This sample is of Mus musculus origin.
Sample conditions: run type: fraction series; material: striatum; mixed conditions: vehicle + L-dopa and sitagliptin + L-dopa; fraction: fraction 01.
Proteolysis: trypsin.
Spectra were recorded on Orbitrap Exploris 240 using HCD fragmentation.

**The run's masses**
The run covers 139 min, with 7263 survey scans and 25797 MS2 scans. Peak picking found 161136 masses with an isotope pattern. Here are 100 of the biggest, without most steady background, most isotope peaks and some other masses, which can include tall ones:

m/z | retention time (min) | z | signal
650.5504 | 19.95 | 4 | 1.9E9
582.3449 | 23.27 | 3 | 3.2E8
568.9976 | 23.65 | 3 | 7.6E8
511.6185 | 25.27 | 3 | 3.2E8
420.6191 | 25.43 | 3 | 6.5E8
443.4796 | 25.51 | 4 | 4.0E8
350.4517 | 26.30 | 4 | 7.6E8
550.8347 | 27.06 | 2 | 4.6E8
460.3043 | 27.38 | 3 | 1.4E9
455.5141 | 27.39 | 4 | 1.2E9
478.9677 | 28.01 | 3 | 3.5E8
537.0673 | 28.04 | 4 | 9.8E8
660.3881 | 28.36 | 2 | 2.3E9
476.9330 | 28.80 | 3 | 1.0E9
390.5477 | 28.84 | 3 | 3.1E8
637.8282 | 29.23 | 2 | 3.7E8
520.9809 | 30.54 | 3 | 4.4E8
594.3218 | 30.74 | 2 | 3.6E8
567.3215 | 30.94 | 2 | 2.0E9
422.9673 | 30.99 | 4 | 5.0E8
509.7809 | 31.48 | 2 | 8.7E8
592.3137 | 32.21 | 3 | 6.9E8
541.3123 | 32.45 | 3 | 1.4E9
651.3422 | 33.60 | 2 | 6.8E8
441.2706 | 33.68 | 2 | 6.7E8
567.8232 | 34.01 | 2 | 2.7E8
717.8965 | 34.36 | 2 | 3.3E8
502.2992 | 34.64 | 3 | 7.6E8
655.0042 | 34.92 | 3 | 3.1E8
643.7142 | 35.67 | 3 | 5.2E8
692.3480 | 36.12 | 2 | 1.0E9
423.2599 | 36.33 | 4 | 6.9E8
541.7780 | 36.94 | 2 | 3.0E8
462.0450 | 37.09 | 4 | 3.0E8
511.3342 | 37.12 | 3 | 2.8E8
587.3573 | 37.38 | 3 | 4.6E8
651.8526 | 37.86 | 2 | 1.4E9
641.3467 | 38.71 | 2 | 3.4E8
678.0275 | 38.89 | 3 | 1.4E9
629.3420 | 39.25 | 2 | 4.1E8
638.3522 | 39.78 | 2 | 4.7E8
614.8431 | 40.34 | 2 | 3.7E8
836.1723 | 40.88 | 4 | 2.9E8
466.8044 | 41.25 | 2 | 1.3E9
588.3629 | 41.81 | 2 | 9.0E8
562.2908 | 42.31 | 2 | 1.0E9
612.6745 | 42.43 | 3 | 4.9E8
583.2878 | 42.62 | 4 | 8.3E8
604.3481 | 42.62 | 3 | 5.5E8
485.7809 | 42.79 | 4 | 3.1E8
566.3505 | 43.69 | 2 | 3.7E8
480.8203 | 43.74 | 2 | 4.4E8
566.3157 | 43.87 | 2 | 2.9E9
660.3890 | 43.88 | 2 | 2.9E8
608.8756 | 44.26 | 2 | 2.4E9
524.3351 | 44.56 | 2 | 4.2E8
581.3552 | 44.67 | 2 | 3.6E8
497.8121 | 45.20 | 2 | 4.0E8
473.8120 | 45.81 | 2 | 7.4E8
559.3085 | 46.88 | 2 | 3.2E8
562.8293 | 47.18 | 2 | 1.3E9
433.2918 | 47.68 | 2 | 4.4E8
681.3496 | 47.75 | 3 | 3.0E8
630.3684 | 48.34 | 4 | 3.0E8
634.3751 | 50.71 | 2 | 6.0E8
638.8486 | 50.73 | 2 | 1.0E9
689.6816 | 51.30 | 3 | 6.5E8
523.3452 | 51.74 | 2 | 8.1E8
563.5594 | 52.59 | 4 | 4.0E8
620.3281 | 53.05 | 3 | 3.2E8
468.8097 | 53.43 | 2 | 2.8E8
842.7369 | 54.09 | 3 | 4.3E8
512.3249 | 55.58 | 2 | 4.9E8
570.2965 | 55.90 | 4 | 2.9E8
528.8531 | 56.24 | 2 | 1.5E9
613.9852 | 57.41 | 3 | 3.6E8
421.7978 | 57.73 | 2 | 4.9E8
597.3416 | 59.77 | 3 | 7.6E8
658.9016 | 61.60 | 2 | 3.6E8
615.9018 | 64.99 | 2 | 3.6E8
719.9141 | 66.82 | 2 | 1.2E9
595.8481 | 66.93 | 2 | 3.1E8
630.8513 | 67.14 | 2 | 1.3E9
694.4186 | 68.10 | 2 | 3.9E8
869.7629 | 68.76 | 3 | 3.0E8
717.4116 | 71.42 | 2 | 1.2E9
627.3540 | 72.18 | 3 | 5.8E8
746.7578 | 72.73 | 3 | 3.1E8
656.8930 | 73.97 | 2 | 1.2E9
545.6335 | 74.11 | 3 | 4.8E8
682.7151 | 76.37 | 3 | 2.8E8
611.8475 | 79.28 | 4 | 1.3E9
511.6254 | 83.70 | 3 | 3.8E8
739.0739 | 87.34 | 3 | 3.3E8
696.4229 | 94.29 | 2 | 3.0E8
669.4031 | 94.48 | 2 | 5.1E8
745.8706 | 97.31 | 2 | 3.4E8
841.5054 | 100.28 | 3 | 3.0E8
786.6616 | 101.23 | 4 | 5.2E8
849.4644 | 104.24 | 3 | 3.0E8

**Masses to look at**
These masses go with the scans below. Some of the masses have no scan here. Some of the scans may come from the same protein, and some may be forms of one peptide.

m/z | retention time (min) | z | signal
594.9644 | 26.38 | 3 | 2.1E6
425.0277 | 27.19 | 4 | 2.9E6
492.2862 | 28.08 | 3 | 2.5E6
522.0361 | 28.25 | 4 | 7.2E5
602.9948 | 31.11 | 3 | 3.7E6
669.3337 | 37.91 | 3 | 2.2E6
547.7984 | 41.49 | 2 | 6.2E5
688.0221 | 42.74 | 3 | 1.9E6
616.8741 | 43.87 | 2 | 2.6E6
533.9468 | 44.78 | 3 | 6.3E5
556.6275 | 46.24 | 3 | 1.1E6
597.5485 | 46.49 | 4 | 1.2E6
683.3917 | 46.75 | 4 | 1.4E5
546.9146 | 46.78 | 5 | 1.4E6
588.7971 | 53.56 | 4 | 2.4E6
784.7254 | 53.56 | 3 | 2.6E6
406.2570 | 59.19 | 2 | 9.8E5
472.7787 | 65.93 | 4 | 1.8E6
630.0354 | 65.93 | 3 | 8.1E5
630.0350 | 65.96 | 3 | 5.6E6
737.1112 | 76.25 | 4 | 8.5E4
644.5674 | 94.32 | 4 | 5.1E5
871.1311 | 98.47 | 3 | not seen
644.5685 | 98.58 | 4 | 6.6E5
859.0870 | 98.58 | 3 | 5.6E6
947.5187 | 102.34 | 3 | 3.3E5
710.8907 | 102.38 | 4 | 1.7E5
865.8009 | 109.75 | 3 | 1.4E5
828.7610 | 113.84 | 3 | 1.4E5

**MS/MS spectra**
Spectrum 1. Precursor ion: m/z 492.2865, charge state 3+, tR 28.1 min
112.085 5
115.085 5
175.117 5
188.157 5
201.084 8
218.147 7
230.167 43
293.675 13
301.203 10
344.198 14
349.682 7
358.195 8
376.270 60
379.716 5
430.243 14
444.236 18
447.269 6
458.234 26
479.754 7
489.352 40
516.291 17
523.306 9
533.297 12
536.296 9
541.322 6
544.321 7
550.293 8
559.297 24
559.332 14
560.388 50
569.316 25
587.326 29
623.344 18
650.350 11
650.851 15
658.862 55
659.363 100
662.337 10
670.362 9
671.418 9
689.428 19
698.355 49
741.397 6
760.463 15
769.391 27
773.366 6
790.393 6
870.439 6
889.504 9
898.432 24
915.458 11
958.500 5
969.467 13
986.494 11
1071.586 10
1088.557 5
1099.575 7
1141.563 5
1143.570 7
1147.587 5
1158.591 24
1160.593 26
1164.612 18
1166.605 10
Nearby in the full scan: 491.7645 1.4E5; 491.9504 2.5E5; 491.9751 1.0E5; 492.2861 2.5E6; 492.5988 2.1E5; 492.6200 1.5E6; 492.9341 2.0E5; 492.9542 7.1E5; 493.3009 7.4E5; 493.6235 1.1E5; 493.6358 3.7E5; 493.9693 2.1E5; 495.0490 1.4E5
Rank 1: [TMT6plex]-AEREAEALK[TMT6plex]
Reliability: firm
From: Probable ATP-dependent RNA helicase DDX23 (Ddx23, D3Z0M9)
Peak assignments: 112.085 -> R-NH3 immonium, 201.084 -> internal EA, 230.167 -> intact tag, 293.675 -> b3(2+), 301.203 -> b1, 349.682 -> b4-NH3(2+), 358.195 -> b4(2+), 376.270 -> y1, 430.243 -> b2, 458.234 -> b6(2+), 489.352 -> y2, 523.306 -> y7(2+), 550.293 -> b8(2+), 560.388 -> y3, 569.316 -> b3-NH3, 671.418 -> y4-H2O, 689.428 -> y4, 698.355 -> b4-NH3, 760.463 -> y5, 769.391 -> b5-NH3, 889.504 -> y6, 898.432 -> b6-NH3, 915.458 -> b6, 958.500 -> a7, 969.467 -> b7-NH3, 986.494 -> b7, 1071.586 -> a8, 1099.575 -> b8

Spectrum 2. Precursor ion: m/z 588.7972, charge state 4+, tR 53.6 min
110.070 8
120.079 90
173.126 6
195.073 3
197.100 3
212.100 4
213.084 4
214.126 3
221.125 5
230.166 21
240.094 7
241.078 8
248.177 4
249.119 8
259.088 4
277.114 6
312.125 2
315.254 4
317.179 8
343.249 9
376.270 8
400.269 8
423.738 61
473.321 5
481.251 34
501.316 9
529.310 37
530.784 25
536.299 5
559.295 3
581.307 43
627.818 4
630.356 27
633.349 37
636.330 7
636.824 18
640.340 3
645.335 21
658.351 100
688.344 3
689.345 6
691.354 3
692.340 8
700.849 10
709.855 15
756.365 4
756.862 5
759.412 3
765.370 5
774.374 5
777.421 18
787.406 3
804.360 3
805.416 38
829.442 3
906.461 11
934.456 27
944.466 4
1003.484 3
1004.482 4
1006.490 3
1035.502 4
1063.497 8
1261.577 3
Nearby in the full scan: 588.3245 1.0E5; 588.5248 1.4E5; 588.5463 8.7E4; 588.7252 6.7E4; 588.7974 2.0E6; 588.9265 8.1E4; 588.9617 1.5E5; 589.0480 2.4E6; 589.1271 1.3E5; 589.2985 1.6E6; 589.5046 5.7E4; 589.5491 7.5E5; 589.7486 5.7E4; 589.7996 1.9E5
Rank 1: [TMT6plex]-IGEEFEEQTVDGRPC[Carbamidomethyl]K[TMT6plex]
Reliability: firm
From: Cellular retinoic acid-binding protein 2 (Crabp2, P22935)
Peak assignments: 120.079 -> F immonium, 214.126 -> internal GR, 230.166 -> intact tag, 241.078 -> internal EE-H2O, 249.119 -> internal EF-CO, 259.088 -> internal EE, 277.114 -> internal EF, 315.254 -> a1, 317.179 -> y3(2+), 343.249 -> b1, 376.270 -> y1, 400.269 -> b2, 423.738 -> y5(2+), 481.251 -> y6(2+), 501.316 -> a3, 529.310 -> b3, 530.784 -> y7(2+), 536.299 -> y2, 581.307 -> y8(2+), 630.356 -> a4, 633.349 -> y3, 636.330 -> y9-H2O(2+), 636.824 -> y9-NH3(2+), 640.340 -> b4-H2O, 645.335 -> y9(2+), 658.351 -> b4, 700.849 -> y10-H2O(2+), 709.855 -> y10(2+), 765.370 -> y11-H2O(2+), 774.374 -> y11(2+), 777.421 -> a5, 787.406 -> b5-H2O, 805.416 -> b5, 829.442 -> y5-NH3, 906.461 -> a6, 934.456 -> b6, 944.466 -> y6-NH3, 1035.502 -> a7, 1063.497 -> b7

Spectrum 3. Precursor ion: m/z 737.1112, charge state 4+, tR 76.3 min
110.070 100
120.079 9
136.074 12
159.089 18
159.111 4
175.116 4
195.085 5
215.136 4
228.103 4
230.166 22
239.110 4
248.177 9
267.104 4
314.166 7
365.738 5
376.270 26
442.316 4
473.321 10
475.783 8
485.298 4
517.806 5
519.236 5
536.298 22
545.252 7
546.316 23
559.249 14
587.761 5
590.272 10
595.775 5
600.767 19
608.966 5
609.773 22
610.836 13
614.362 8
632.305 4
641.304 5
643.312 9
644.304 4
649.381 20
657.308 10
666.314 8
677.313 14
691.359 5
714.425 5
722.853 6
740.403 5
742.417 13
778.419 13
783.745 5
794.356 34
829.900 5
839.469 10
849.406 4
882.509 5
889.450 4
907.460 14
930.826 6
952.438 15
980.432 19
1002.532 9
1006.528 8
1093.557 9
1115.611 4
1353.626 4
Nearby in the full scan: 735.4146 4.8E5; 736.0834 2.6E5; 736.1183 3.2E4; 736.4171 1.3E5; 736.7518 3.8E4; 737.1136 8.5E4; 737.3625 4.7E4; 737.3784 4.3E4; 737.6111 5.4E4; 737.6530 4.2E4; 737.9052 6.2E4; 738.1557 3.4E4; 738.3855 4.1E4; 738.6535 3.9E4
Rank 1: [TMT6plex]-C[Carbamidomethyl]EAFGWHTIIVDGHSVEELC[Carbamidomethyl]K[TMT6plex]
Reliability: firm
From: Transketolase (Tkt, P40142)
Peak assignments: 110.070 -> H immonium, 120.079 -> F immonium, 159.089 -> W immonium, 195.085 -> internal GH, 215.136 -> internal TI, 230.166 -> intact tag, 239.110 -> internal HT, 376.270 -> y1, 519.236 -> b2, 536.298 -> y2, 559.249 -> b7(2+), 590.272 -> b3, 600.767 -> b8-H2O(2+), 609.773 -> b8(2+), 649.381 -> y3, 657.308 -> b9-H2O(2+), 666.314 -> b9(2+), 722.853 -> b10(2+), 778.419 -> y4, 794.356 -> b5, 829.900 -> b12(2+), 849.406 -> b13-H2O(2+), 889.450 -> y5-H2O, 907.460 -> y5, 952.438 -> a6, 980.432 -> b6, 1006.528 -> y6, 1093.557 -> y7

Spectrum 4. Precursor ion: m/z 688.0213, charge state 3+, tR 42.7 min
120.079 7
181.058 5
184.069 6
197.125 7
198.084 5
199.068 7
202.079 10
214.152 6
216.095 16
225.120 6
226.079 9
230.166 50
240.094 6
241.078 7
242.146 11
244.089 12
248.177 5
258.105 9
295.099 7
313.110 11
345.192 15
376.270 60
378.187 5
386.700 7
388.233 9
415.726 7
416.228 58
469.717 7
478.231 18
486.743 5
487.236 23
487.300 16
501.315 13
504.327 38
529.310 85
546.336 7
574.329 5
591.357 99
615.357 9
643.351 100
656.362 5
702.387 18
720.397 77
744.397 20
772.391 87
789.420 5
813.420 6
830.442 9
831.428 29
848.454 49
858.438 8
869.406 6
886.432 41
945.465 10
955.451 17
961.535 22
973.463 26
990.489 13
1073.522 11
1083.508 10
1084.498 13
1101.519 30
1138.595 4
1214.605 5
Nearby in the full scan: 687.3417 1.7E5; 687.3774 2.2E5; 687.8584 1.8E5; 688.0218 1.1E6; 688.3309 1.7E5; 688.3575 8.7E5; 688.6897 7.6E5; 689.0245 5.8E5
Rank 1: [TMT6plex]-DALNENSQLQESQK[TMT6plex]
Reliability: firm
From: Melanoma inhibitory activity protein 2 (Mia2, Q91ZV0)
Peak assignments: 184.069 -> internal NS-H2O, 198.084 -> internal SQ-H2O, 202.079 -> internal NS, 214.152 -> internal QL-CO, 216.095 -> internal SQ, 226.079 -> internal NE-H2O, 230.166 -> intact tag, 240.094 -> internal QE-H2O, 242.146 -> internal QL, 244.089 -> internal NE, 258.105 -> internal QE, 345.192 -> b1, 376.270 -> y1, 388.233 -> a2, 415.726 -> y5-H2O(2+), 416.228 -> b2, 487.300 -> y2-NH3, 501.315 -> a3, 504.327 -> y2, 529.310 -> b3, 574.329 -> y3-NH3, 591.357 -> y3, 615.357 -> a4, 643.351 -> b4, 702.387 -> y4-H2O, 720.397 -> y4, 744.397 -> a5, 772.391 -> b5, 830.442 -> y5-H2O, 831.428 -> y5-NH3, 848.454 -> y5, 858.438 -> a6, 869.406 -> b6-NH3, 886.432 -> b6, 945.465 -> a7, 955.451 -> b7-H2O, 961.535 -> y6, 973.463 -> b7, 1073.522 -> a8, 1083.508 -> b8-H2O, 1084.498 -> b8-NH3, 1101.519 -> b8, 1214.605 -> b9

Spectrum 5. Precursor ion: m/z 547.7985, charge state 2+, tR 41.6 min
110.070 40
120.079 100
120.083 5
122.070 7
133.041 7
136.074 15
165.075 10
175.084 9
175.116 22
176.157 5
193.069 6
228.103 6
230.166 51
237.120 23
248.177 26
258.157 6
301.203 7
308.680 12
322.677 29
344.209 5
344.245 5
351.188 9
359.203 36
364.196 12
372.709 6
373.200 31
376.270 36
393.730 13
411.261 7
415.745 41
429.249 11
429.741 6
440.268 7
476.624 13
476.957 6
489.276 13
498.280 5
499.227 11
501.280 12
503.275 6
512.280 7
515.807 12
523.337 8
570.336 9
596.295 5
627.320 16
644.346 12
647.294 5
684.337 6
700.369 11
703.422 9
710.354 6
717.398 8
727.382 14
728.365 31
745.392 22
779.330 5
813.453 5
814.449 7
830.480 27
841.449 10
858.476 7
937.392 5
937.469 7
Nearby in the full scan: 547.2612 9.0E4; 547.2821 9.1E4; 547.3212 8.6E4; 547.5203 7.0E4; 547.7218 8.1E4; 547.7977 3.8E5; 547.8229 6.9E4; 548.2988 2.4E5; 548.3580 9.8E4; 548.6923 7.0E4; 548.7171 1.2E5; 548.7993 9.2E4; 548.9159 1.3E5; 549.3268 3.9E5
Rank 1: [TMT6plex]-REETIFA
Reliability: fair
From: Probable ATP-dependent RNA helicase DDX23 (Ddx23, D3Z0M9), if the peptide is right
Peak assignments: 120.079 -> F immonium, 230.166 -> intact tag, 237.120 -> y2, 364.196 -> b4-H2O(2+), 373.200 -> b4(2+), 429.741 -> b5(2+), 498.280 -> b2-NH3, 503.275 -> b6(2+), 627.320 -> b3-NH3, 644.346 -> b3, 717.398 -> a4, 727.382 -> b4-H2O, 728.365 -> b4-NH3, 745.392 -> b4, 830.480 -> a5, 841.449 -> b5-NH3, 858.476 -> b5

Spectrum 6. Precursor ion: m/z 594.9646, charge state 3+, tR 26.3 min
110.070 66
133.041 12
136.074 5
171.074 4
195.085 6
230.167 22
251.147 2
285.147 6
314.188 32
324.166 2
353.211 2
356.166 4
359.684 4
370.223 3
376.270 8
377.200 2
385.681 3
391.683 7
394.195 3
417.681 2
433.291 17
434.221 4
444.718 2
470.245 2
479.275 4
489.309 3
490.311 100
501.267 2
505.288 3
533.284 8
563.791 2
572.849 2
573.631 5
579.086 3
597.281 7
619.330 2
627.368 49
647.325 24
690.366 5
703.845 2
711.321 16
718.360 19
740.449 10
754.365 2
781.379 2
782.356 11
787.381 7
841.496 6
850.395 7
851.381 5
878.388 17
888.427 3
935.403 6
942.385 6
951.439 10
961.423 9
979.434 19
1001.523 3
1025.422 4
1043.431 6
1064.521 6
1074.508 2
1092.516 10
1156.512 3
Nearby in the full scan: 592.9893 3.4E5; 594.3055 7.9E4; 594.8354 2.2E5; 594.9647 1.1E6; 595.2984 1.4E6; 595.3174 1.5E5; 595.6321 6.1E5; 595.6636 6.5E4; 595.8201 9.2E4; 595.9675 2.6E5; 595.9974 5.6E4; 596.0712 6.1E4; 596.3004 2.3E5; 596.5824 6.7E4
Rank 1: [TMT6plex]-M[Oxidation]GYNAC[Carbamidomethyl]TLHGGK[TMT6plex]
Reliability: firm
From: Probable ATP-dependent RNA helicase DDX23 (Ddx23, D3Z0M9)
Peak assignments: 110.070 -> H immonium, 133.041 -> C(cam) immonium, 136.074 -> Y immonium, 195.085 -> internal HG, 230.167 -> intact tag, 251.147 -> internal LH, 314.188 -> y4(2+), 370.223 -> b2-CH4SO, 376.270 -> y1, 377.200 -> b1, 433.291 -> y2, 434.221 -> b2, 490.311 -> y3, 501.267 -> y7(2+), 533.284 -> b3-CH4SO, 573.631 -> p-CH4SO(3+), 597.281 -> b3, 627.368 -> y4, 647.325 -> b4-CH4SO, 703.845 -> y11(2+), 711.321 -> b4, 718.360 -> b5-CH4SO, 740.449 -> y5, 754.365 -> a5, 782.356 -> b5, 841.496 -> y6, 878.388 -> b6-CH4SO, 942.385 -> b6, 979.434 -> b7-CH4SO, 1001.523 -> y7, 1025.422 -> b7-H2O, 1043.431 -> b7, 1092.516 -> b8-CH4SO, 1156.512 -> b8

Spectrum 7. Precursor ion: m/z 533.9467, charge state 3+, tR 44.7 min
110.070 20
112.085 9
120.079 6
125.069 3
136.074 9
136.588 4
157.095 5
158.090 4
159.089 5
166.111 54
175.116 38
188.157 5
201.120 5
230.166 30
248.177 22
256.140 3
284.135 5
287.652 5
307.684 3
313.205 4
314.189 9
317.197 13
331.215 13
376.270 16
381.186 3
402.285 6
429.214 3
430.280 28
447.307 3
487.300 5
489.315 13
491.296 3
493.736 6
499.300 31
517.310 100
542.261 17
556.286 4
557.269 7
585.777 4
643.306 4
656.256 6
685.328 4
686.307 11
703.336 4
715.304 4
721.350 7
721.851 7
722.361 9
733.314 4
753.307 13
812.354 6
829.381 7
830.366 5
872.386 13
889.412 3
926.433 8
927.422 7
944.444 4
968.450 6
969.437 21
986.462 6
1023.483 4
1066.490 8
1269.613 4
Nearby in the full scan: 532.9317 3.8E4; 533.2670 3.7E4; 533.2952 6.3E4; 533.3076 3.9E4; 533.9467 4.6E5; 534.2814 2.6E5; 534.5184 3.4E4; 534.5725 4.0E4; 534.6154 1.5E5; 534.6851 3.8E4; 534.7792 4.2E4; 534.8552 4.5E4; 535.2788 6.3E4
Rank 1: [TMT6plex]-SLSPPWEQDRR
Reliability: firm
From: Melanoma inhibitory activity protein 2 (Mia2, Q91ZV0)
Peak assignments: 112.085 -> R-NH3 immonium, 158.090 -> y1-NH3, 159.089 -> W immonium, 166.111 -> y2(2+), 175.116 -> y1, 201.120 -> internal LS, 230.166 -> intact tag, 256.140 -> internal PW-CO, 284.135 -> internal PW, 287.652 -> y4(2+), 313.205 -> y2-H2O, 314.189 -> y2-NH3, 317.197 -> b1, 331.215 -> y2, 381.186 -> internal PPW, 402.285 -> a2, 429.214 -> y3-NH3, 430.280 -> b2, 489.315 -> a3, 493.736 -> y7(2+), 499.300 -> b3-H2O, 517.310 -> b3, 542.261 -> y8(2+), 556.286 -> y4-H2O, 557.269 -> y4-NH3, 585.777 -> y9(2+), 656.256 -> internal PWEQD, 685.328 -> y5-H2O, 686.307 -> y5-NH3, 703.336 -> y5, 753.307 -> internal PPWEQD, 812.354 -> internal PWEQDR, 872.386 -> y6-NH3, 889.412 -> y6, 968.450 -> y7-H2O, 969.437 -> y7-NH3, 986.462 -> y7, 1066.490 -> y8-NH3, 1269.613 -> b9

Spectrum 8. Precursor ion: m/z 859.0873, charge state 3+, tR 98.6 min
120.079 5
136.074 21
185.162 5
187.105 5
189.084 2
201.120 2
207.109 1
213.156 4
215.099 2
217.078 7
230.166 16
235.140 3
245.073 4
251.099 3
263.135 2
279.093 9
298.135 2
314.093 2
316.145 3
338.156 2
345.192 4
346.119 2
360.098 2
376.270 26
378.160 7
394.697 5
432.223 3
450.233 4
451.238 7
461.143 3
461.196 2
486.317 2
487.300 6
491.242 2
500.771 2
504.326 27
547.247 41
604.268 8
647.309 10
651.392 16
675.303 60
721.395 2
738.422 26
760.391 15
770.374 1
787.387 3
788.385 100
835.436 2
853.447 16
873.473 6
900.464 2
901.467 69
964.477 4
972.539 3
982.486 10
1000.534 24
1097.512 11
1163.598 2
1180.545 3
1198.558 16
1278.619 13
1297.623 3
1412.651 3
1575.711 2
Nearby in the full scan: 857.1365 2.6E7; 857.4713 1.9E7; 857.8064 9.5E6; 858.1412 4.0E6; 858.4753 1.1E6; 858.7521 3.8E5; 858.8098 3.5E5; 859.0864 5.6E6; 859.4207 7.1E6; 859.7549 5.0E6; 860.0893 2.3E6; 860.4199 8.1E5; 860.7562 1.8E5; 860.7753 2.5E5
Rank 1: [TMT6plex]-DSN[Deamidated]GAILVYDVTDEDSFQK[TMT6plex]
Reliability: firm
From: Ras-related protein Rab-21 (Rab21, P35282)
Peak assignments: 120.079 -> F immonium, 136.074 -> Y immonium, 185.162 -> internal LV-CO, 187.105 -> internal DV-CO, 189.084 -> internal TD-CO, 201.120 -> internal VT, 213.156 -> internal LV, 215.099 -> internal DV, 217.078 -> internal TD, 230.166 -> intact tag, 235.140 -> internal VY-CO, 245.073 -> internal DE, 251.099 -> internal YD-CO, 263.135 -> internal VY, 279.093 -> internal YD, 298.135 -> internal DVT-H2O, 316.145 -> internal DVT, 345.192 -> b1, 346.119 -> internal TDE, 360.098 -> internal DED, 376.270 -> y1, 378.160 -> internal VYD, 432.223 -> b2, 461.143 -> internal TDED, 486.317 -> y2-H2O, 487.300 -> y2-NH3, 491.242 -> internal LVYD, 504.326 -> y2, 547.247 -> b3, 604.268 -> b4, 647.309 -> a5, 651.392 -> y3, 675.303 -> b5, 721.395 -> y4-NH3, 738.422 -> y4, 760.391 -> a6, 770.374 -> b6-H2O, 788.385 -> b6, 835.436 -> y5-H2O, 853.447 -> y5, 873.473 -> a7, 901.467 -> b7, 964.477 -> y6-H2O, 972.539 -> a8, 982.486 -> y6, 1000.534 -> b8, 1097.512 -> y7, 1163.598 -> b9, 1180.545 -> y8-H2O, 1198.558 -> y8, 1278.619 -> b10, 1297.623 -> y9, 1412.651 -> y10, 1575.711 -> y11

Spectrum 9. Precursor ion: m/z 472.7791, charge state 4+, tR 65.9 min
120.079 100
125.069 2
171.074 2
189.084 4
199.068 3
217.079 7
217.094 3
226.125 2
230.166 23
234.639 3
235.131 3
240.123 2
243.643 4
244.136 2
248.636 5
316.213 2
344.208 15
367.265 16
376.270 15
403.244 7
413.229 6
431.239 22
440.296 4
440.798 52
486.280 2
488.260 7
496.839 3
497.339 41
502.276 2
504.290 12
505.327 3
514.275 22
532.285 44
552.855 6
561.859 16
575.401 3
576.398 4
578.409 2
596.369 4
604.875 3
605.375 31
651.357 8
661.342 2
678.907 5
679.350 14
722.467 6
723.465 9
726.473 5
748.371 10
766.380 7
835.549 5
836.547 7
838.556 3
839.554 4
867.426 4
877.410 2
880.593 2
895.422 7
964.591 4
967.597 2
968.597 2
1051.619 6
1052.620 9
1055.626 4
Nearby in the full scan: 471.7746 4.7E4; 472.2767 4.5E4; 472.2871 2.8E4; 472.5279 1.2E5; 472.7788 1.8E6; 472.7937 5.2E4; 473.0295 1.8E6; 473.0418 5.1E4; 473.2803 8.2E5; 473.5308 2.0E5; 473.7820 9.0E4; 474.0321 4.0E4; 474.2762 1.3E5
Rank 1: [TMT6plex]-NSTFSELFK[TMT6plex]K[TMT6plex]
Reliability: firm
From: Transketolase (Tkt, P40142)
Peak assignments: 120.079 -> F immonium, 171.074 -> internal ST-H2O, 189.084 -> internal ST, 199.068 -> internal SE-H2O, 217.079 -> internal SE, 230.166 -> intact tag, 316.213 -> a1, 344.208 -> b1, 367.265 -> y2(2+), 376.270 -> y1, 403.244 -> a2, 413.229 -> b2-H2O, 431.239 -> b2, 440.798 -> y3(2+), 497.339 -> y4(2+), 504.290 -> a3, 505.327 -> internal FK[TMT6plex], 514.275 -> b3-H2O, 532.285 -> b3, 552.855 -> y5-H2O(2+), 561.859 -> y5(2+), 596.369 -> y6-H2O(2+), 605.375 -> y6(2+), 651.357 -> a4, 661.342 -> b4-H2O, 678.907 -> y7(2+), 679.350 -> b4, 748.371 -> b5-H2O, 766.380 -> b5, 867.426 -> a6, 877.410 -> b6-H2O, 880.593 -> y3, 895.422 -> b6

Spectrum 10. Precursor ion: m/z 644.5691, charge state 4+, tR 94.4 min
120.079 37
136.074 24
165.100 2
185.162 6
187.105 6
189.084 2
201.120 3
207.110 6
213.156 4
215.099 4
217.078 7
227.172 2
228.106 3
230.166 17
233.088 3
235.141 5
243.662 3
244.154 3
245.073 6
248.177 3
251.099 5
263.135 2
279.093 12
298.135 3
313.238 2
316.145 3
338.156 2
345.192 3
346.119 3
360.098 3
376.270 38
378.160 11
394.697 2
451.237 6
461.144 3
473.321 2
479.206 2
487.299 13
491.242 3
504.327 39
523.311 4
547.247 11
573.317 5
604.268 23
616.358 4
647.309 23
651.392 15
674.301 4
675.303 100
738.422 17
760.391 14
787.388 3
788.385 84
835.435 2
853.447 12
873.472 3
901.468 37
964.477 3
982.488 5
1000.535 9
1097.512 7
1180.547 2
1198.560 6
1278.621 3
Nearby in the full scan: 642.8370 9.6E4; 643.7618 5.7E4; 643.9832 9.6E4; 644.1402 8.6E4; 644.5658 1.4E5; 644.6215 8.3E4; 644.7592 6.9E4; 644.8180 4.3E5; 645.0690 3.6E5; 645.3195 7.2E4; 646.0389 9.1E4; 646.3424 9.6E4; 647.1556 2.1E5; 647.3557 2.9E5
The same neutral mass as scan 8, at another charge, but 4 min earlier. Recurring here: that scan's y1, y2, y3, y4, y5, y6, y7 and y8.
Rank 1: [TMT6plex]-DSN[Deamidated]GAILVYDVTDEDSFQK[TMT6plex]
Reliability: firm
From: Ras-related protein Rab-21 (Rab21, P35282)
Peak assignments: 120.079 -> F immonium, 136.074 -> Y immonium, 185.162 -> internal LV-CO, 187.105 -> internal DV-CO, 189.084 -> internal TD-CO, 201.120 -> internal VT, 213.156 -> internal LV, 215.099 -> internal DV, 217.078 -> internal TD, 227.172 -> internal IL, 230.166 -> intact tag, 235.141 -> internal VY-CO, 244.154 -> y2-NH3(2+), 245.073 -> internal DE, 251.099 -> internal YD-CO, 263.135 -> internal VY, 279.093 -> internal YD, 298.135 -> internal DVT-H2O, 316.145 -> internal DVT, 345.192 -> b1, 346.119 -> internal TDE, 360.098 -> internal DED, 376.270 -> y1, 378.160 -> internal VYD, 461.144 -> internal TDED, 479.206 -> internal YDVT, 487.299 -> y2-NH3, 491.242 -> internal LVYD, 504.327 -> y2, 547.247 -> b3, 604.268 -> b4, 647.309 -> a5, 651.392 -> y3, 675.303 -> b5, 738.422 -> y4, 760.391 -> a6, 788.385 -> b6, 835.435 -> y5-H2O, 853.447 -> y5, 873.472 -> a7, 901.468 -> b7, 964.477 -> y6-H2O, 982.488 -> y6, 1000.535 -> b8, 1097.512 -> y7, 1180.547 -> y8-H2O, 1198.560 -> y8, 1278.621 -> b10

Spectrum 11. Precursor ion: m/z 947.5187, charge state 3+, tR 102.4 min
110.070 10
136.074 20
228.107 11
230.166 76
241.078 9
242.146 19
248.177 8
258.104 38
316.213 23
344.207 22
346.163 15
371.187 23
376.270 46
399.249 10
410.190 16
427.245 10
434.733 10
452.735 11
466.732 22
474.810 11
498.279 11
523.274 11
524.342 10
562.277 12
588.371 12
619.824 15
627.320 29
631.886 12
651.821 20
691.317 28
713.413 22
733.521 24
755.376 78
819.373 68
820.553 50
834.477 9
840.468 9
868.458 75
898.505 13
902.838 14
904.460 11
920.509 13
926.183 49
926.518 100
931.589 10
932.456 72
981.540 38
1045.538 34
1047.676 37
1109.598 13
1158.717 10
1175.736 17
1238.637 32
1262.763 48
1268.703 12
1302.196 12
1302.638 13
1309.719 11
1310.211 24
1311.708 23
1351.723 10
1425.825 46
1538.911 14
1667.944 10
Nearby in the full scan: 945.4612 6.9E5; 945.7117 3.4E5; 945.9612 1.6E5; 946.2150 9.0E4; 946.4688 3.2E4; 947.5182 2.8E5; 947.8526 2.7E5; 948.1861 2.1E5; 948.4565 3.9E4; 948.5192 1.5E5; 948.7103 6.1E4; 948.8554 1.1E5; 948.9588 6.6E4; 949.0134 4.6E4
Rank 1: [TMT6plex]-NM[Oxidation]AEQIIQEIYSQVQSK[TMT6plex]K[TMT6plex]
Reliability: firm
From: Transketolase (Tkt, P40142)
Peak assignments: 136.074 -> Y immonium, 230.166 -> intact tag, 242.146 -> internal QI, 258.104 -> internal EQ, 316.213 -> a1, 344.207 -> b1, 371.187 -> internal EQI, 376.270 -> y1, 427.245 -> b2-CH4SO, 474.810 -> y4(2+), 498.279 -> b3-CH4SO, 524.342 -> y5(2+), 562.277 -> b3, 588.371 -> y6(2+), 627.320 -> b4-CH4SO, 631.886 -> y7(2+), 691.317 -> b4, 713.413 -> y8(2+), 733.521 -> y2, 755.376 -> b5-CH4SO, 819.373 -> b5, 820.553 -> y3, 834.477 -> y10(2+), 868.458 -> b6-CH4SO, 898.505 -> y11(2+), 904.460 -> a6, 926.183 -> p-CH4SO(3+), 926.518 -> p-CH4SO(3+) iso1, 931.589 -> y4-NH3, 932.456 -> b6, 981.540 -> b7-CH4SO, 1045.538 -> b7, 1047.676 -> y5, 1109.598 -> b8-CH4SO, 1158.717 -> y6-NH3, 1175.736 -> y6, 1238.637 -> b9-CH4SO, 1262.763 -> y7, 1302.638 -> b9, 1351.723 -> b10-CH4SO, 1425.825 -> y8, 1538.911 -> y9, 1667.944 -> y10

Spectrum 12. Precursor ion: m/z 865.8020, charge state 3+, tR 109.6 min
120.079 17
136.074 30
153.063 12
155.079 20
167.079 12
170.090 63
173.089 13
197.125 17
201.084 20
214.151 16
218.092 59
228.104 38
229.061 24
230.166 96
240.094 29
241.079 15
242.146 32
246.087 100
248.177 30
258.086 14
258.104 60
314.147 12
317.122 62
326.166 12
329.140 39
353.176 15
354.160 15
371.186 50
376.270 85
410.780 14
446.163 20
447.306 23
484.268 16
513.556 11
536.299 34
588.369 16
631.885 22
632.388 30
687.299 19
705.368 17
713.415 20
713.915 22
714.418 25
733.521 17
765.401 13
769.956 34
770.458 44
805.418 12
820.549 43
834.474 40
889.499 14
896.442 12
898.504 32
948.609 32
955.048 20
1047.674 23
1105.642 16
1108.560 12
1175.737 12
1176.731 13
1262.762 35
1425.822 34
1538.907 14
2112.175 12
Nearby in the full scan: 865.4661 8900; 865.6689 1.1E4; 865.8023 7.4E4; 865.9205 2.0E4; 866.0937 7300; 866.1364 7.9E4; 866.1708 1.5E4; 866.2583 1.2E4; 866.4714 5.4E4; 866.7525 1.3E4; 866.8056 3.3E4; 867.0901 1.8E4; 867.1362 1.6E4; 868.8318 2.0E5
Relative to scan 11, the neutral mass is about 245.15 Da lighter. Recurring here: scan 11's y6(2+), y7, y7(2+), y8, y8(2+), y9, y10(2+) and y11(2+). Shifted by that mass: that scan's b3 to 317.122, b4 to 446.163, b6 to 687.299.
Rank 1: NMAEQIIQEIYSQVQSK[TMT6plex]K[TMT6plex]
Reliability: firm
From: Transketolase (Tkt, P40142)
Peak assignments: 136.074 -> Y immonium, 173.089 -> internal AE-CO, 201.084 -> internal AE, 214.151 -> internal QI-CO, 218.092 -> a2, 229.061 -> b2-NH3, 230.166 -> intact tag, 240.094 -> internal EQ-H2O, 242.146 -> internal QI, 246.087 -> b2, 258.104 -> internal EQ, 317.122 -> b3, 329.140 -> internal AEQ, 353.176 -> internal EQI-H2O, 371.186 -> internal EQI, 376.270 -> y1, 410.780 -> y3(2+), 446.163 -> b4, 484.268 -> internal EQII, 588.369 -> y6(2+), 631.885 -> y7(2+), 632.388 -> y7(2+) iso1, 687.299 -> b6, 713.415 -> y8(2+), 713.915 -> y8(2+) iso1, 714.418 -> y8(2+) iso2, 733.521 -> y2, 769.956 -> y9(2+), 770.458 -> y9(2+) iso1, 820.549 -> y3, 834.474 -> y10(2+), 889.499 -> y11-H2O(2+), 898.504 -> y11(2+), 948.609 -> y4, 955.048 -> y12(2+), 1047.674 -> y5, 1175.737 -> y6, 1176.731 -> y6 iso1, 1262.762 -> y7, 1425.822 -> y8, 1538.907 -> y9

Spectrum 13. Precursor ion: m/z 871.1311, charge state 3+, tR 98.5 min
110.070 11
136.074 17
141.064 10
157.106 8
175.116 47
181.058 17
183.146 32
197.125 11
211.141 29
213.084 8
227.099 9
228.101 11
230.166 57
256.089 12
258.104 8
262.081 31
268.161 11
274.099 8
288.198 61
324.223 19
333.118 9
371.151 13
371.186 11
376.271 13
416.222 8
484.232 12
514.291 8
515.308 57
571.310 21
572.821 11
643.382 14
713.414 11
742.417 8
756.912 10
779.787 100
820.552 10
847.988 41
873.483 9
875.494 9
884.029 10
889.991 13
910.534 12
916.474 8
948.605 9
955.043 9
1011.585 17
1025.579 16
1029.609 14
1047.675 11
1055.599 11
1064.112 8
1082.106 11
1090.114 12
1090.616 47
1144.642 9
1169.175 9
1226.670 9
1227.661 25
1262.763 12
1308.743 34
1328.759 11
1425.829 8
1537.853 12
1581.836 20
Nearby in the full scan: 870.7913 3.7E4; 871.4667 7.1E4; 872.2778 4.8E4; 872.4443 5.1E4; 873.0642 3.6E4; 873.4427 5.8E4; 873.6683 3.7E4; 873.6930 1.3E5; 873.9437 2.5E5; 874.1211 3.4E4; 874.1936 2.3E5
Relative to scan 11, the neutral mass is about 229.16 Da lighter. Recurring here: scan 11's y1, y3, y5, y7, y8 and y8(2+). Shifted by that mass: scan 11's b3 to 333.118.
Rank 1: NM[Oxidation]AEQIIQEIYSQVQSK[TMT6plex]K[TMT6plex]
Reliability: good
From: Transketolase (Tkt, P40142)
Peak assignments: 136.074 -> Y immonium, 230.166 -> intact tag, 262.081 -> b2, 333.118 -> b3, 376.271 -> y1, 713.414 -> y8(2+), 820.552 -> y3, 889.991 -> y11-NH3(2+), 948.605 -> y4, 955.043 -> y12(2+), 1011.585 -> y13(2+), 1047.675 -> y5, 1262.763 -> y7, 1425.829 -> y8

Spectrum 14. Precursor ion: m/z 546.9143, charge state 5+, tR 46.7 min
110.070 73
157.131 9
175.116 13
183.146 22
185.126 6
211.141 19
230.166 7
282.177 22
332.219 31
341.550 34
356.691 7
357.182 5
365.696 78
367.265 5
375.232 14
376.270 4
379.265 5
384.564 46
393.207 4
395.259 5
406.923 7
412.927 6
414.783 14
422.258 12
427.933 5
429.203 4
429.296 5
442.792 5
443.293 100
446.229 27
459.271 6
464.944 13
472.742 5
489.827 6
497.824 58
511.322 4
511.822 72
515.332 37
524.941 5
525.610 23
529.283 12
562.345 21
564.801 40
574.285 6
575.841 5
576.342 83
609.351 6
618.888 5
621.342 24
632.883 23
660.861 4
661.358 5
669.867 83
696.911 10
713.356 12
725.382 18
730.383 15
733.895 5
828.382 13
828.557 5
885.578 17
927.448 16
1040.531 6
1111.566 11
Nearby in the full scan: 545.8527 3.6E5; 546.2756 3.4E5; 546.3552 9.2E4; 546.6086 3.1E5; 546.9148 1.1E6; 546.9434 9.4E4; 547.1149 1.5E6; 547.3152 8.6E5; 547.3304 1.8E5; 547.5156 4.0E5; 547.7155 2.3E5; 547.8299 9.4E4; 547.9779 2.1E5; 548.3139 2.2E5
Rank 1: [TMT6plex]-K[TMT6plex]VAAGHELQPLAIVDQRPSSR
Reliability: firm
From: Gap junction alpha-1 protein (Gja1, P23242)
Peak assignments: 110.070 -> H immonium, 157.131 -> internal LA-CO, 175.116 -> y1, 183.146 -> internal PL-CO, 185.126 -> internal LA, 211.141 -> internal PL, 230.166 -> intact tag, 282.177 -> internal PLA, 341.550 -> b6(3+), 356.691 -> y6-H2O(2+), 357.182 -> y6-NH3(2+), 365.696 -> y6(2+), 379.265 -> b3(2+), 384.564 -> b7(3+), 395.259 -> internal PLAI, 414.783 -> b4(2+), 422.258 -> b8(3+), 429.203 -> y4-NH3, 443.293 -> b5(2+), 446.229 -> y4, 464.944 -> b9(3+), 472.742 -> y8(2+), 511.822 -> b6(2+), 529.283 -> y9(2+), 564.801 -> y10(2+), 576.342 -> b7(2+), 609.351 -> internal PLAIVD, 621.342 -> y11(2+), 632.883 -> b8(2+), 660.861 -> y12-H2O(2+), 661.358 -> y12-NH3(2+), 669.867 -> y12(2+), 696.911 -> b9(2+), 713.356 -> y6-NH3, 725.382 -> y13-NH3(2+), 730.383 -> y6, 733.895 -> y13(2+), 828.382 -> y7-NH3, 828.557 -> b4, 885.578 -> b5, 927.448 -> y8-NH3, 1040.531 -> y9-NH3, 1111.566 -> y10-NH3

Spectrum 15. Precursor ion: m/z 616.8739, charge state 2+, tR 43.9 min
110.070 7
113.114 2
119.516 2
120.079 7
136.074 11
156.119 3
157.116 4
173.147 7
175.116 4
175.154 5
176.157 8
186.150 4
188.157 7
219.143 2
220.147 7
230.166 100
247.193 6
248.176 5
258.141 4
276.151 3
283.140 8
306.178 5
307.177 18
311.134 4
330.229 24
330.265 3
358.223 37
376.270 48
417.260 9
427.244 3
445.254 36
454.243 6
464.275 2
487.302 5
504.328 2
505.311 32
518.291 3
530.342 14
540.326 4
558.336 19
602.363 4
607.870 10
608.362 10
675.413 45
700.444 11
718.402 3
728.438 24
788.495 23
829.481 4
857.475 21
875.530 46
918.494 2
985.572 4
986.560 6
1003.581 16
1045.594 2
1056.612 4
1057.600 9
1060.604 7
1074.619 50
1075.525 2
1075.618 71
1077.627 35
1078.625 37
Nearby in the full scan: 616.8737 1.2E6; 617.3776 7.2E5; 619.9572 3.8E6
Rank 1: unassigned

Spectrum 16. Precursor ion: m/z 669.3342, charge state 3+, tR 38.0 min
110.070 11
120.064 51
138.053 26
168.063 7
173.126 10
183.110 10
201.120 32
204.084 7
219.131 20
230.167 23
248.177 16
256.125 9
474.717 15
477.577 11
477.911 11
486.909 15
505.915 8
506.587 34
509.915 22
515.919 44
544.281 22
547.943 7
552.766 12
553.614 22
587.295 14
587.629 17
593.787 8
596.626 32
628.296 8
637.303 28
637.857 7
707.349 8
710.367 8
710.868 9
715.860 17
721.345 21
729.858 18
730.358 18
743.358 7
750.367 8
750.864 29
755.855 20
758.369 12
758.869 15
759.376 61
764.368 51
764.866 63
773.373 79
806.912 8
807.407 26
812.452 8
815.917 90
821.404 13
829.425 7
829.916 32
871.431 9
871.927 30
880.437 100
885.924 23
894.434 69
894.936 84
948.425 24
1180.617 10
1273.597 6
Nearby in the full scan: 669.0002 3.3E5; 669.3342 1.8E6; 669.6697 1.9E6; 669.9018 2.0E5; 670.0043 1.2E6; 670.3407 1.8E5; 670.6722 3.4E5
Rank 1: [TMT6plex]-SRAEC[Carbamidomethyl]DRVSPASLEVT
Reliability: good
From: Synaptotagmin-17 (Syt17, Q920M7)
Peak assignments: 120.064 -> y1, 201.120 -> y2-H2O, 219.131 -> y2, 230.167 -> intact tag, 256.125 -> internal SPA, 474.717 -> b6(2+), 552.766 -> b7(2+), 587.295 -> y11(2+), 593.787 -> b8-NH3(2+), 637.303 -> b9-NH3(2+), 721.345 -> b11-NH3(2+), 729.858 -> b11(2+), 730.358 -> b11(2+) iso1, 764.368 -> b12-H2O(2+), 764.866 -> b12-NH3(2+), 773.373 -> b12(2+), 821.404 -> b13-NH3(2+), 829.916 -> b13(2+), 885.924 -> b14-NH3(2+), 894.434 -> b14(2+), 894.936 -> b14(2+) iso1, 948.425 -> b6, 1273.597 -> b9-NH3

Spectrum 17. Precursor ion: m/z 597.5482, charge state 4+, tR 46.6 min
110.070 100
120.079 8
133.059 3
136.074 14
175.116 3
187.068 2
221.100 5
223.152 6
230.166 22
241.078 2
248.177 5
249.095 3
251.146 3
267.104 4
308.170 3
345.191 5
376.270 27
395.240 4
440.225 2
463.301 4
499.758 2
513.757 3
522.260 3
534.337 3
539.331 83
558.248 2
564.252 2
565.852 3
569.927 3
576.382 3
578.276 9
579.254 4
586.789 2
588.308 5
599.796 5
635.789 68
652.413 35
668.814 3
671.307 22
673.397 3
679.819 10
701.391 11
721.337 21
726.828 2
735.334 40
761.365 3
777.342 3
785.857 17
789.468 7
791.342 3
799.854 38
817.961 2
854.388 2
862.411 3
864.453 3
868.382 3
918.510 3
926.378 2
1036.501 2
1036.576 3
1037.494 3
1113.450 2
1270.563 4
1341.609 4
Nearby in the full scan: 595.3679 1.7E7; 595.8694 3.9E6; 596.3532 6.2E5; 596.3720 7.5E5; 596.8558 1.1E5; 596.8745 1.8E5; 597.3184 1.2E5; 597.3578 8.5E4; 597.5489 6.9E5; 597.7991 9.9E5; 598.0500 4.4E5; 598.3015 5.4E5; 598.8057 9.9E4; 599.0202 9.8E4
Rank 1: [TMT6plex]-DGGRYTFEDAQEHIYK[TMT6plex]
Reliability: firm
From: Regulator of G-protein signaling 6 (Rgs6, Q9Z2H2)
Peak assignments: 110.070 -> H immonium, 120.079 -> F immonium, 136.074 -> Y immonium, 187.068 -> internal DA, 223.152 -> internal HI-CO, 230.166 -> intact tag, 249.095 -> internal EH-H2O, 251.146 -> internal HI, 267.104 -> internal EH, 308.170 -> b4(2+), 345.191 -> b1, 376.270 -> y1, 395.240 -> y4(2+), 440.225 -> b6(2+), 513.757 -> b7(2+), 539.331 -> y2, 578.276 -> b8(2+), 579.254 -> b13(3+), 635.789 -> b9(2+), 652.413 -> y3, 671.307 -> b10(2+), 726.828 -> b11-NH3(2+), 735.334 -> b11(2+), 761.365 -> b5-NH3, 789.468 -> y4, 791.342 -> b12-NH3(2+), 799.854 -> b12(2+), 862.411 -> b6-NH3, 868.382 -> b13(2+), 918.510 -> y5, 1270.563 -> b9, 1341.609 -> b10

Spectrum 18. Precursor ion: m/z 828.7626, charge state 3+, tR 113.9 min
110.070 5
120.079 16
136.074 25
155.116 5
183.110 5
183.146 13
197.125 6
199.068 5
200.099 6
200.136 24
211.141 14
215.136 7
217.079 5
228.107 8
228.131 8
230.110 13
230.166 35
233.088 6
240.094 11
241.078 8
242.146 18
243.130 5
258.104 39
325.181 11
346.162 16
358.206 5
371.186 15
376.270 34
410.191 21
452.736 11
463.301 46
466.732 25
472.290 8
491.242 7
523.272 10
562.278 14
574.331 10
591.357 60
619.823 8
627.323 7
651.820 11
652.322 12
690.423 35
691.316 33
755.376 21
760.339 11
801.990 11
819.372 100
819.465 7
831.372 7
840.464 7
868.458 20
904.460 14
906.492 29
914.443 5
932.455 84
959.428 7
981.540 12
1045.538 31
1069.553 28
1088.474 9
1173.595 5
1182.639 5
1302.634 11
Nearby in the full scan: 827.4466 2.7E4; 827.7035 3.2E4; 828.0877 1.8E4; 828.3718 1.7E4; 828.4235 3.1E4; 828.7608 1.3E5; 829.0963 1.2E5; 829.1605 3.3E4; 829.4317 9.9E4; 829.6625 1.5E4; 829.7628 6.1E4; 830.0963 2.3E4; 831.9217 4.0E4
Against scan 11, this peptide measures about 356.27 Da lighter. Recurring here: that scan's b3, b4, b5, b6, b7, b9 and y1. Moved by the same mass: that scan's y6 to 819.465 (y5 here), y7 to 906.492 (y6 here), y8 to 1069.553 (y7 here), y9 to 1182.639 (y8 here).
Rank 1: [TMT6plex]-NM[Oxidation]AEQIIQEIYSQ[Deamidated]VQSK[TMT6plex]
Reliability: firm
From: Transketolase (Tkt, P40142)
Peak assignments: 136.074 -> Y immonium, 199.068 -> internal SQ[Deamidated]-H2O, 200.136 -> internal VQ-CO, 215.136 -> internal EI-CO, 217.079 -> internal SQ[Deamidated], 228.131 -> internal VQ, 230.110 -> internal EQ-CO, 230.166 -> intact tag, 240.094 -> internal EQ-H2O, 242.146 -> internal QI, 243.130 -> internal EI, 258.104 -> internal EQ, 371.186 -> internal EQI, 376.270 -> y1, 463.301 -> y2, 491.242 -> b2, 562.278 -> b3, 574.331 -> y3-NH3, 591.357 -> y3, 627.323 -> b4-CH4SO, 690.423 -> y4, 691.316 -> b4, 755.376 -> b5-CH4SO, 819.372 -> b5, 819.465 -> y5, 868.458 -> b6-CH4SO, 904.460 -> a6, 906.492 -> y6, 914.443 -> b6-H2O, 932.455 -> b6, 981.540 -> b7-CH4SO, 1045.538 -> b7, 1069.553 -> y7, 1173.595 -> b8, 1182.639 -> y8, 1302.634 -> b9

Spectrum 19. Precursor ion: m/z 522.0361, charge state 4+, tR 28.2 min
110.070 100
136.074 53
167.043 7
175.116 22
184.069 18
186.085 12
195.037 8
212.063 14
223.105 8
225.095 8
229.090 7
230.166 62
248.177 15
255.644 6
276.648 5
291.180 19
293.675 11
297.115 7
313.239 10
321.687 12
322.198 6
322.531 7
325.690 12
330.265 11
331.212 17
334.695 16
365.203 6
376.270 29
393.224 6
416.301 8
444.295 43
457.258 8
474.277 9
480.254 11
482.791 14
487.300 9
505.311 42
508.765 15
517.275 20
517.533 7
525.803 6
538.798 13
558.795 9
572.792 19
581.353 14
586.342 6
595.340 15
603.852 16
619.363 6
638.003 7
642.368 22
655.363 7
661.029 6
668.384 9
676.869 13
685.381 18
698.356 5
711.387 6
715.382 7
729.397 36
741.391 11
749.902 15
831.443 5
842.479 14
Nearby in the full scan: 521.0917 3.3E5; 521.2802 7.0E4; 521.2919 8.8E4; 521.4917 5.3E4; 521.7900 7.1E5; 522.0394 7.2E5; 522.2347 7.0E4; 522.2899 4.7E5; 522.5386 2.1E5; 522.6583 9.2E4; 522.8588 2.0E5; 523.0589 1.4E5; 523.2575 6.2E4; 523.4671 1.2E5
Rank 1: [TMT6plex]-TIHSYQGQVISHEK[TMT6plex]
Reliability: firm
From: Melanoma inhibitory activity protein 2 (Mia2, Q91ZV0)
Peak assignments: 110.070 -> H immonium, 136.074 -> Y immonium, 186.085 -> internal QG, 225.095 -> internal HS, 230.166 -> intact tag, 291.180 -> b3(2+), 321.687 -> y3(2+), 325.690 -> b4-H2O(2+), 331.212 -> b1, 334.695 -> b4(2+), 365.203 -> y4(2+), 376.270 -> y1, 416.301 -> a2, 444.295 -> b2, 480.254 -> b6(2+), 487.300 -> y2-H2O, 505.311 -> y2, 508.765 -> b7(2+), 517.533 -> p-H2O(4+), 572.792 -> b8(2+), 581.353 -> b3, 642.368 -> y3, 668.384 -> b4, 711.387 -> y4-H2O, 729.397 -> y4, 831.443 -> b5, 842.479 -> y5

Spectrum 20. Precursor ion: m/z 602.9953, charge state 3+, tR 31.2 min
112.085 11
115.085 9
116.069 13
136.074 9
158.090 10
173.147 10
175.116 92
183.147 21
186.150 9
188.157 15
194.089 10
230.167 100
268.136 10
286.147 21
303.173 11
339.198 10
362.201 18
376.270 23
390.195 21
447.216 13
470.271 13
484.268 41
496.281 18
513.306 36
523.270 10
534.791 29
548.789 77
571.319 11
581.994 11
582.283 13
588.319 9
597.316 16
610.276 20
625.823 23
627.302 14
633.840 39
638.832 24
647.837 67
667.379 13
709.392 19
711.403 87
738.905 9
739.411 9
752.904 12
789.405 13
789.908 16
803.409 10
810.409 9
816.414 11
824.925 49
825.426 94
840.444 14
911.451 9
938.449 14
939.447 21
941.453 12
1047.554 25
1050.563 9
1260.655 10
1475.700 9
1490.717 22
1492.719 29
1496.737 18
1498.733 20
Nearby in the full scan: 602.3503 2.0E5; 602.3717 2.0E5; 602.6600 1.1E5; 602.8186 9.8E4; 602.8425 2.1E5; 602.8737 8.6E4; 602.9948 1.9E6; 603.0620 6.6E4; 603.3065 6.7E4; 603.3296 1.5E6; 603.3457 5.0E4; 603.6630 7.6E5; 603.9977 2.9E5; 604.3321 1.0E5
Rank 1: [TMT6plex]-C[Carbamidomethyl]GYK[TMT6plex]EPTPIQR
Reliability: firm
From: Probable ATP-dependent RNA helicase DDX23 (Ddx23, D3Z0M9)
Peak assignments: 112.085 -> R-NH3 immonium, 136.074 -> Y immonium, 158.090 -> y1-NH3, 175.116 -> y1, 230.167 -> intact tag, 286.147 -> y2-NH3, 303.173 -> y2, 339.198 -> internal PIQ, 362.201 -> a1, 390.195 -> b1, 447.216 -> b2, 484.268 -> b4(2+), 496.281 -> y4-NH3, 513.306 -> y4, 548.789 -> b5(2+), 582.283 -> a3, 597.316 -> b6(2+), 610.276 -> b3, 638.832 -> b7-H2O(2+), 647.837 -> b7(2+), 709.392 -> y10(2+), 711.403 -> y6, 752.904 -> b9(2+), 840.444 -> y7

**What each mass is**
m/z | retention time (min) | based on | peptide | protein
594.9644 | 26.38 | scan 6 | [TMT6plex]-M[Oxidation]GYNAC[Carbamidomethyl]TLHGGK[TMT6plex] | Ddx23
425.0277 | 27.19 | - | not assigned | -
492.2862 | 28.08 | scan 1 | [TMT6plex]-AEREAEALK[TMT6plex] | Ddx23
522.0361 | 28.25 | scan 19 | [TMT6plex]-TIHSYQGQVISHEK[TMT6plex] | Mia2
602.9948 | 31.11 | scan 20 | [TMT6plex]-C[Carbamidomethyl]GYK[TMT6plex]EPTPIQR | Ddx23
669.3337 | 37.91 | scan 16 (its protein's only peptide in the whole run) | [TMT6plex]-SRAEC[Carbamidomethyl]DRVSPASLEVT | Syt17 (rests on one peptide)
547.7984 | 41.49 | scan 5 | [TMT6plex]-REETIFA (uncertain) | Ddx23, if the peptide is right
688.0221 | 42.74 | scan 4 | [TMT6plex]-DALNENSQLQESQK[TMT6plex] | Mia2
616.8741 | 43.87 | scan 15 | not assigned | -
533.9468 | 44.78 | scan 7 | [TMT6plex]-SLSPPWEQDRR | Mia2
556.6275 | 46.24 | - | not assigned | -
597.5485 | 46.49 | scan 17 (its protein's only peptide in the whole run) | [TMT6plex]-DGGRYTFEDAQEHIYK[TMT6plex] | Rgs6 (rests on one peptide)
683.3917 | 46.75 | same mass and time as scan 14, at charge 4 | [TMT6plex]-K[TMT6plex]VAAGHELQPLAIVDQRPSSR | Gja1
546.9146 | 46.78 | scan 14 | [TMT6plex]-K[TMT6plex]VAAGHELQPLAIVDQRPSSR | Gja1
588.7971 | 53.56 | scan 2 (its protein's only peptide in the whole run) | [TMT6plex]-IGEEFEEQTVDGRPC[Carbamidomethyl]K[TMT6plex] | Crabp2 (rests on one peptide)
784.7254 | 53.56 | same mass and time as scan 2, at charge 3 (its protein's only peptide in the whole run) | [TMT6plex]-IGEEFEEQTVDGRPC[Carbamidomethyl]K[TMT6plex] | Crabp2 (rests on one peptide)
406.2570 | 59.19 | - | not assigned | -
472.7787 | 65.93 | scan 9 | [TMT6plex]-NSTFSELFK[TMT6plex]K[TMT6plex] | Tkt
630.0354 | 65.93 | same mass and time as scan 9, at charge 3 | [TMT6plex]-NSTFSELFK[TMT6plex]K[TMT6plex] | Tkt
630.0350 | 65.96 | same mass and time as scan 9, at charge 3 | [TMT6plex]-NSTFSELFK[TMT6plex]K[TMT6plex] | Tkt
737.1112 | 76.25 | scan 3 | [TMT6plex]-C[Carbamidomethyl]EAFGWHTIIVDGHSVEELC[Carbamidomethyl]K[TMT6plex] | Tkt
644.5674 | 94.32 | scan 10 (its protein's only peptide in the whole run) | [TMT6plex]-DSN[Deamidated]GAILVYDVTDEDSFQK[TMT6plex] | Rab21 (rests on one peptide)
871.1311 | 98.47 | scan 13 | NM[Oxidation]AEQIIQEIYSQVQSK[TMT6plex]K[TMT6plex] | Tkt
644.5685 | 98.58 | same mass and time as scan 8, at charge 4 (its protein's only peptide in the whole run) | [TMT6plex]-DSN[Deamidated]GAILVYDVTDEDSFQK[TMT6plex] | Rab21 (rests on one peptide)
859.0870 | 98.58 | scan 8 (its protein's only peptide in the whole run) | [TMT6plex]-DSN[Deamidated]GAILVYDVTDEDSFQK[TMT6plex] | Rab21 (rests on one peptide)
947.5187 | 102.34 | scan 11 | [TMT6plex]-NM[Oxidation]AEQIIQEIYSQVQSK[TMT6plex]K[TMT6plex] | Tkt
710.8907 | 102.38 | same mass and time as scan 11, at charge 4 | [TMT6plex]-NM[Oxidation]AEQIIQEIYSQVQSK[TMT6plex]K[TMT6plex] | Tkt
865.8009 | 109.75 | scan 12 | NMAEQIIQEIYSQVQSK[TMT6plex]K[TMT6plex] | Tkt
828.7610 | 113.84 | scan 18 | [TMT6plex]-NM[Oxidation]AEQIIQEIYSQ[Deamidated]VQSK[TMT6plex] | Tkt

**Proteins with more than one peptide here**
- Scans 1, 6 and 20: 3 peptides of Probable ATP-dependent RNA helicase DDX23 (Ddx23, D3Z0M9). These scans cover residues 166-174, 408-418 and 686-697 of its 819 residues. Scan 5 may belong here too.
- Scans 3, 9, 11, 12, 13 and 18: 4 peptides of Transketolase (Tkt, P40142). These scans cover residues 206-226, 265-282 and 344-353 of its 623 residues.
- Scans 4, 7 and 19: 3 peptides of Melanoma inhibitory activity protein 2 (Mia2, Q91ZV0). These scans cover residues 807-820, 1040-1053 and 1188-1198 of its 1396 residues.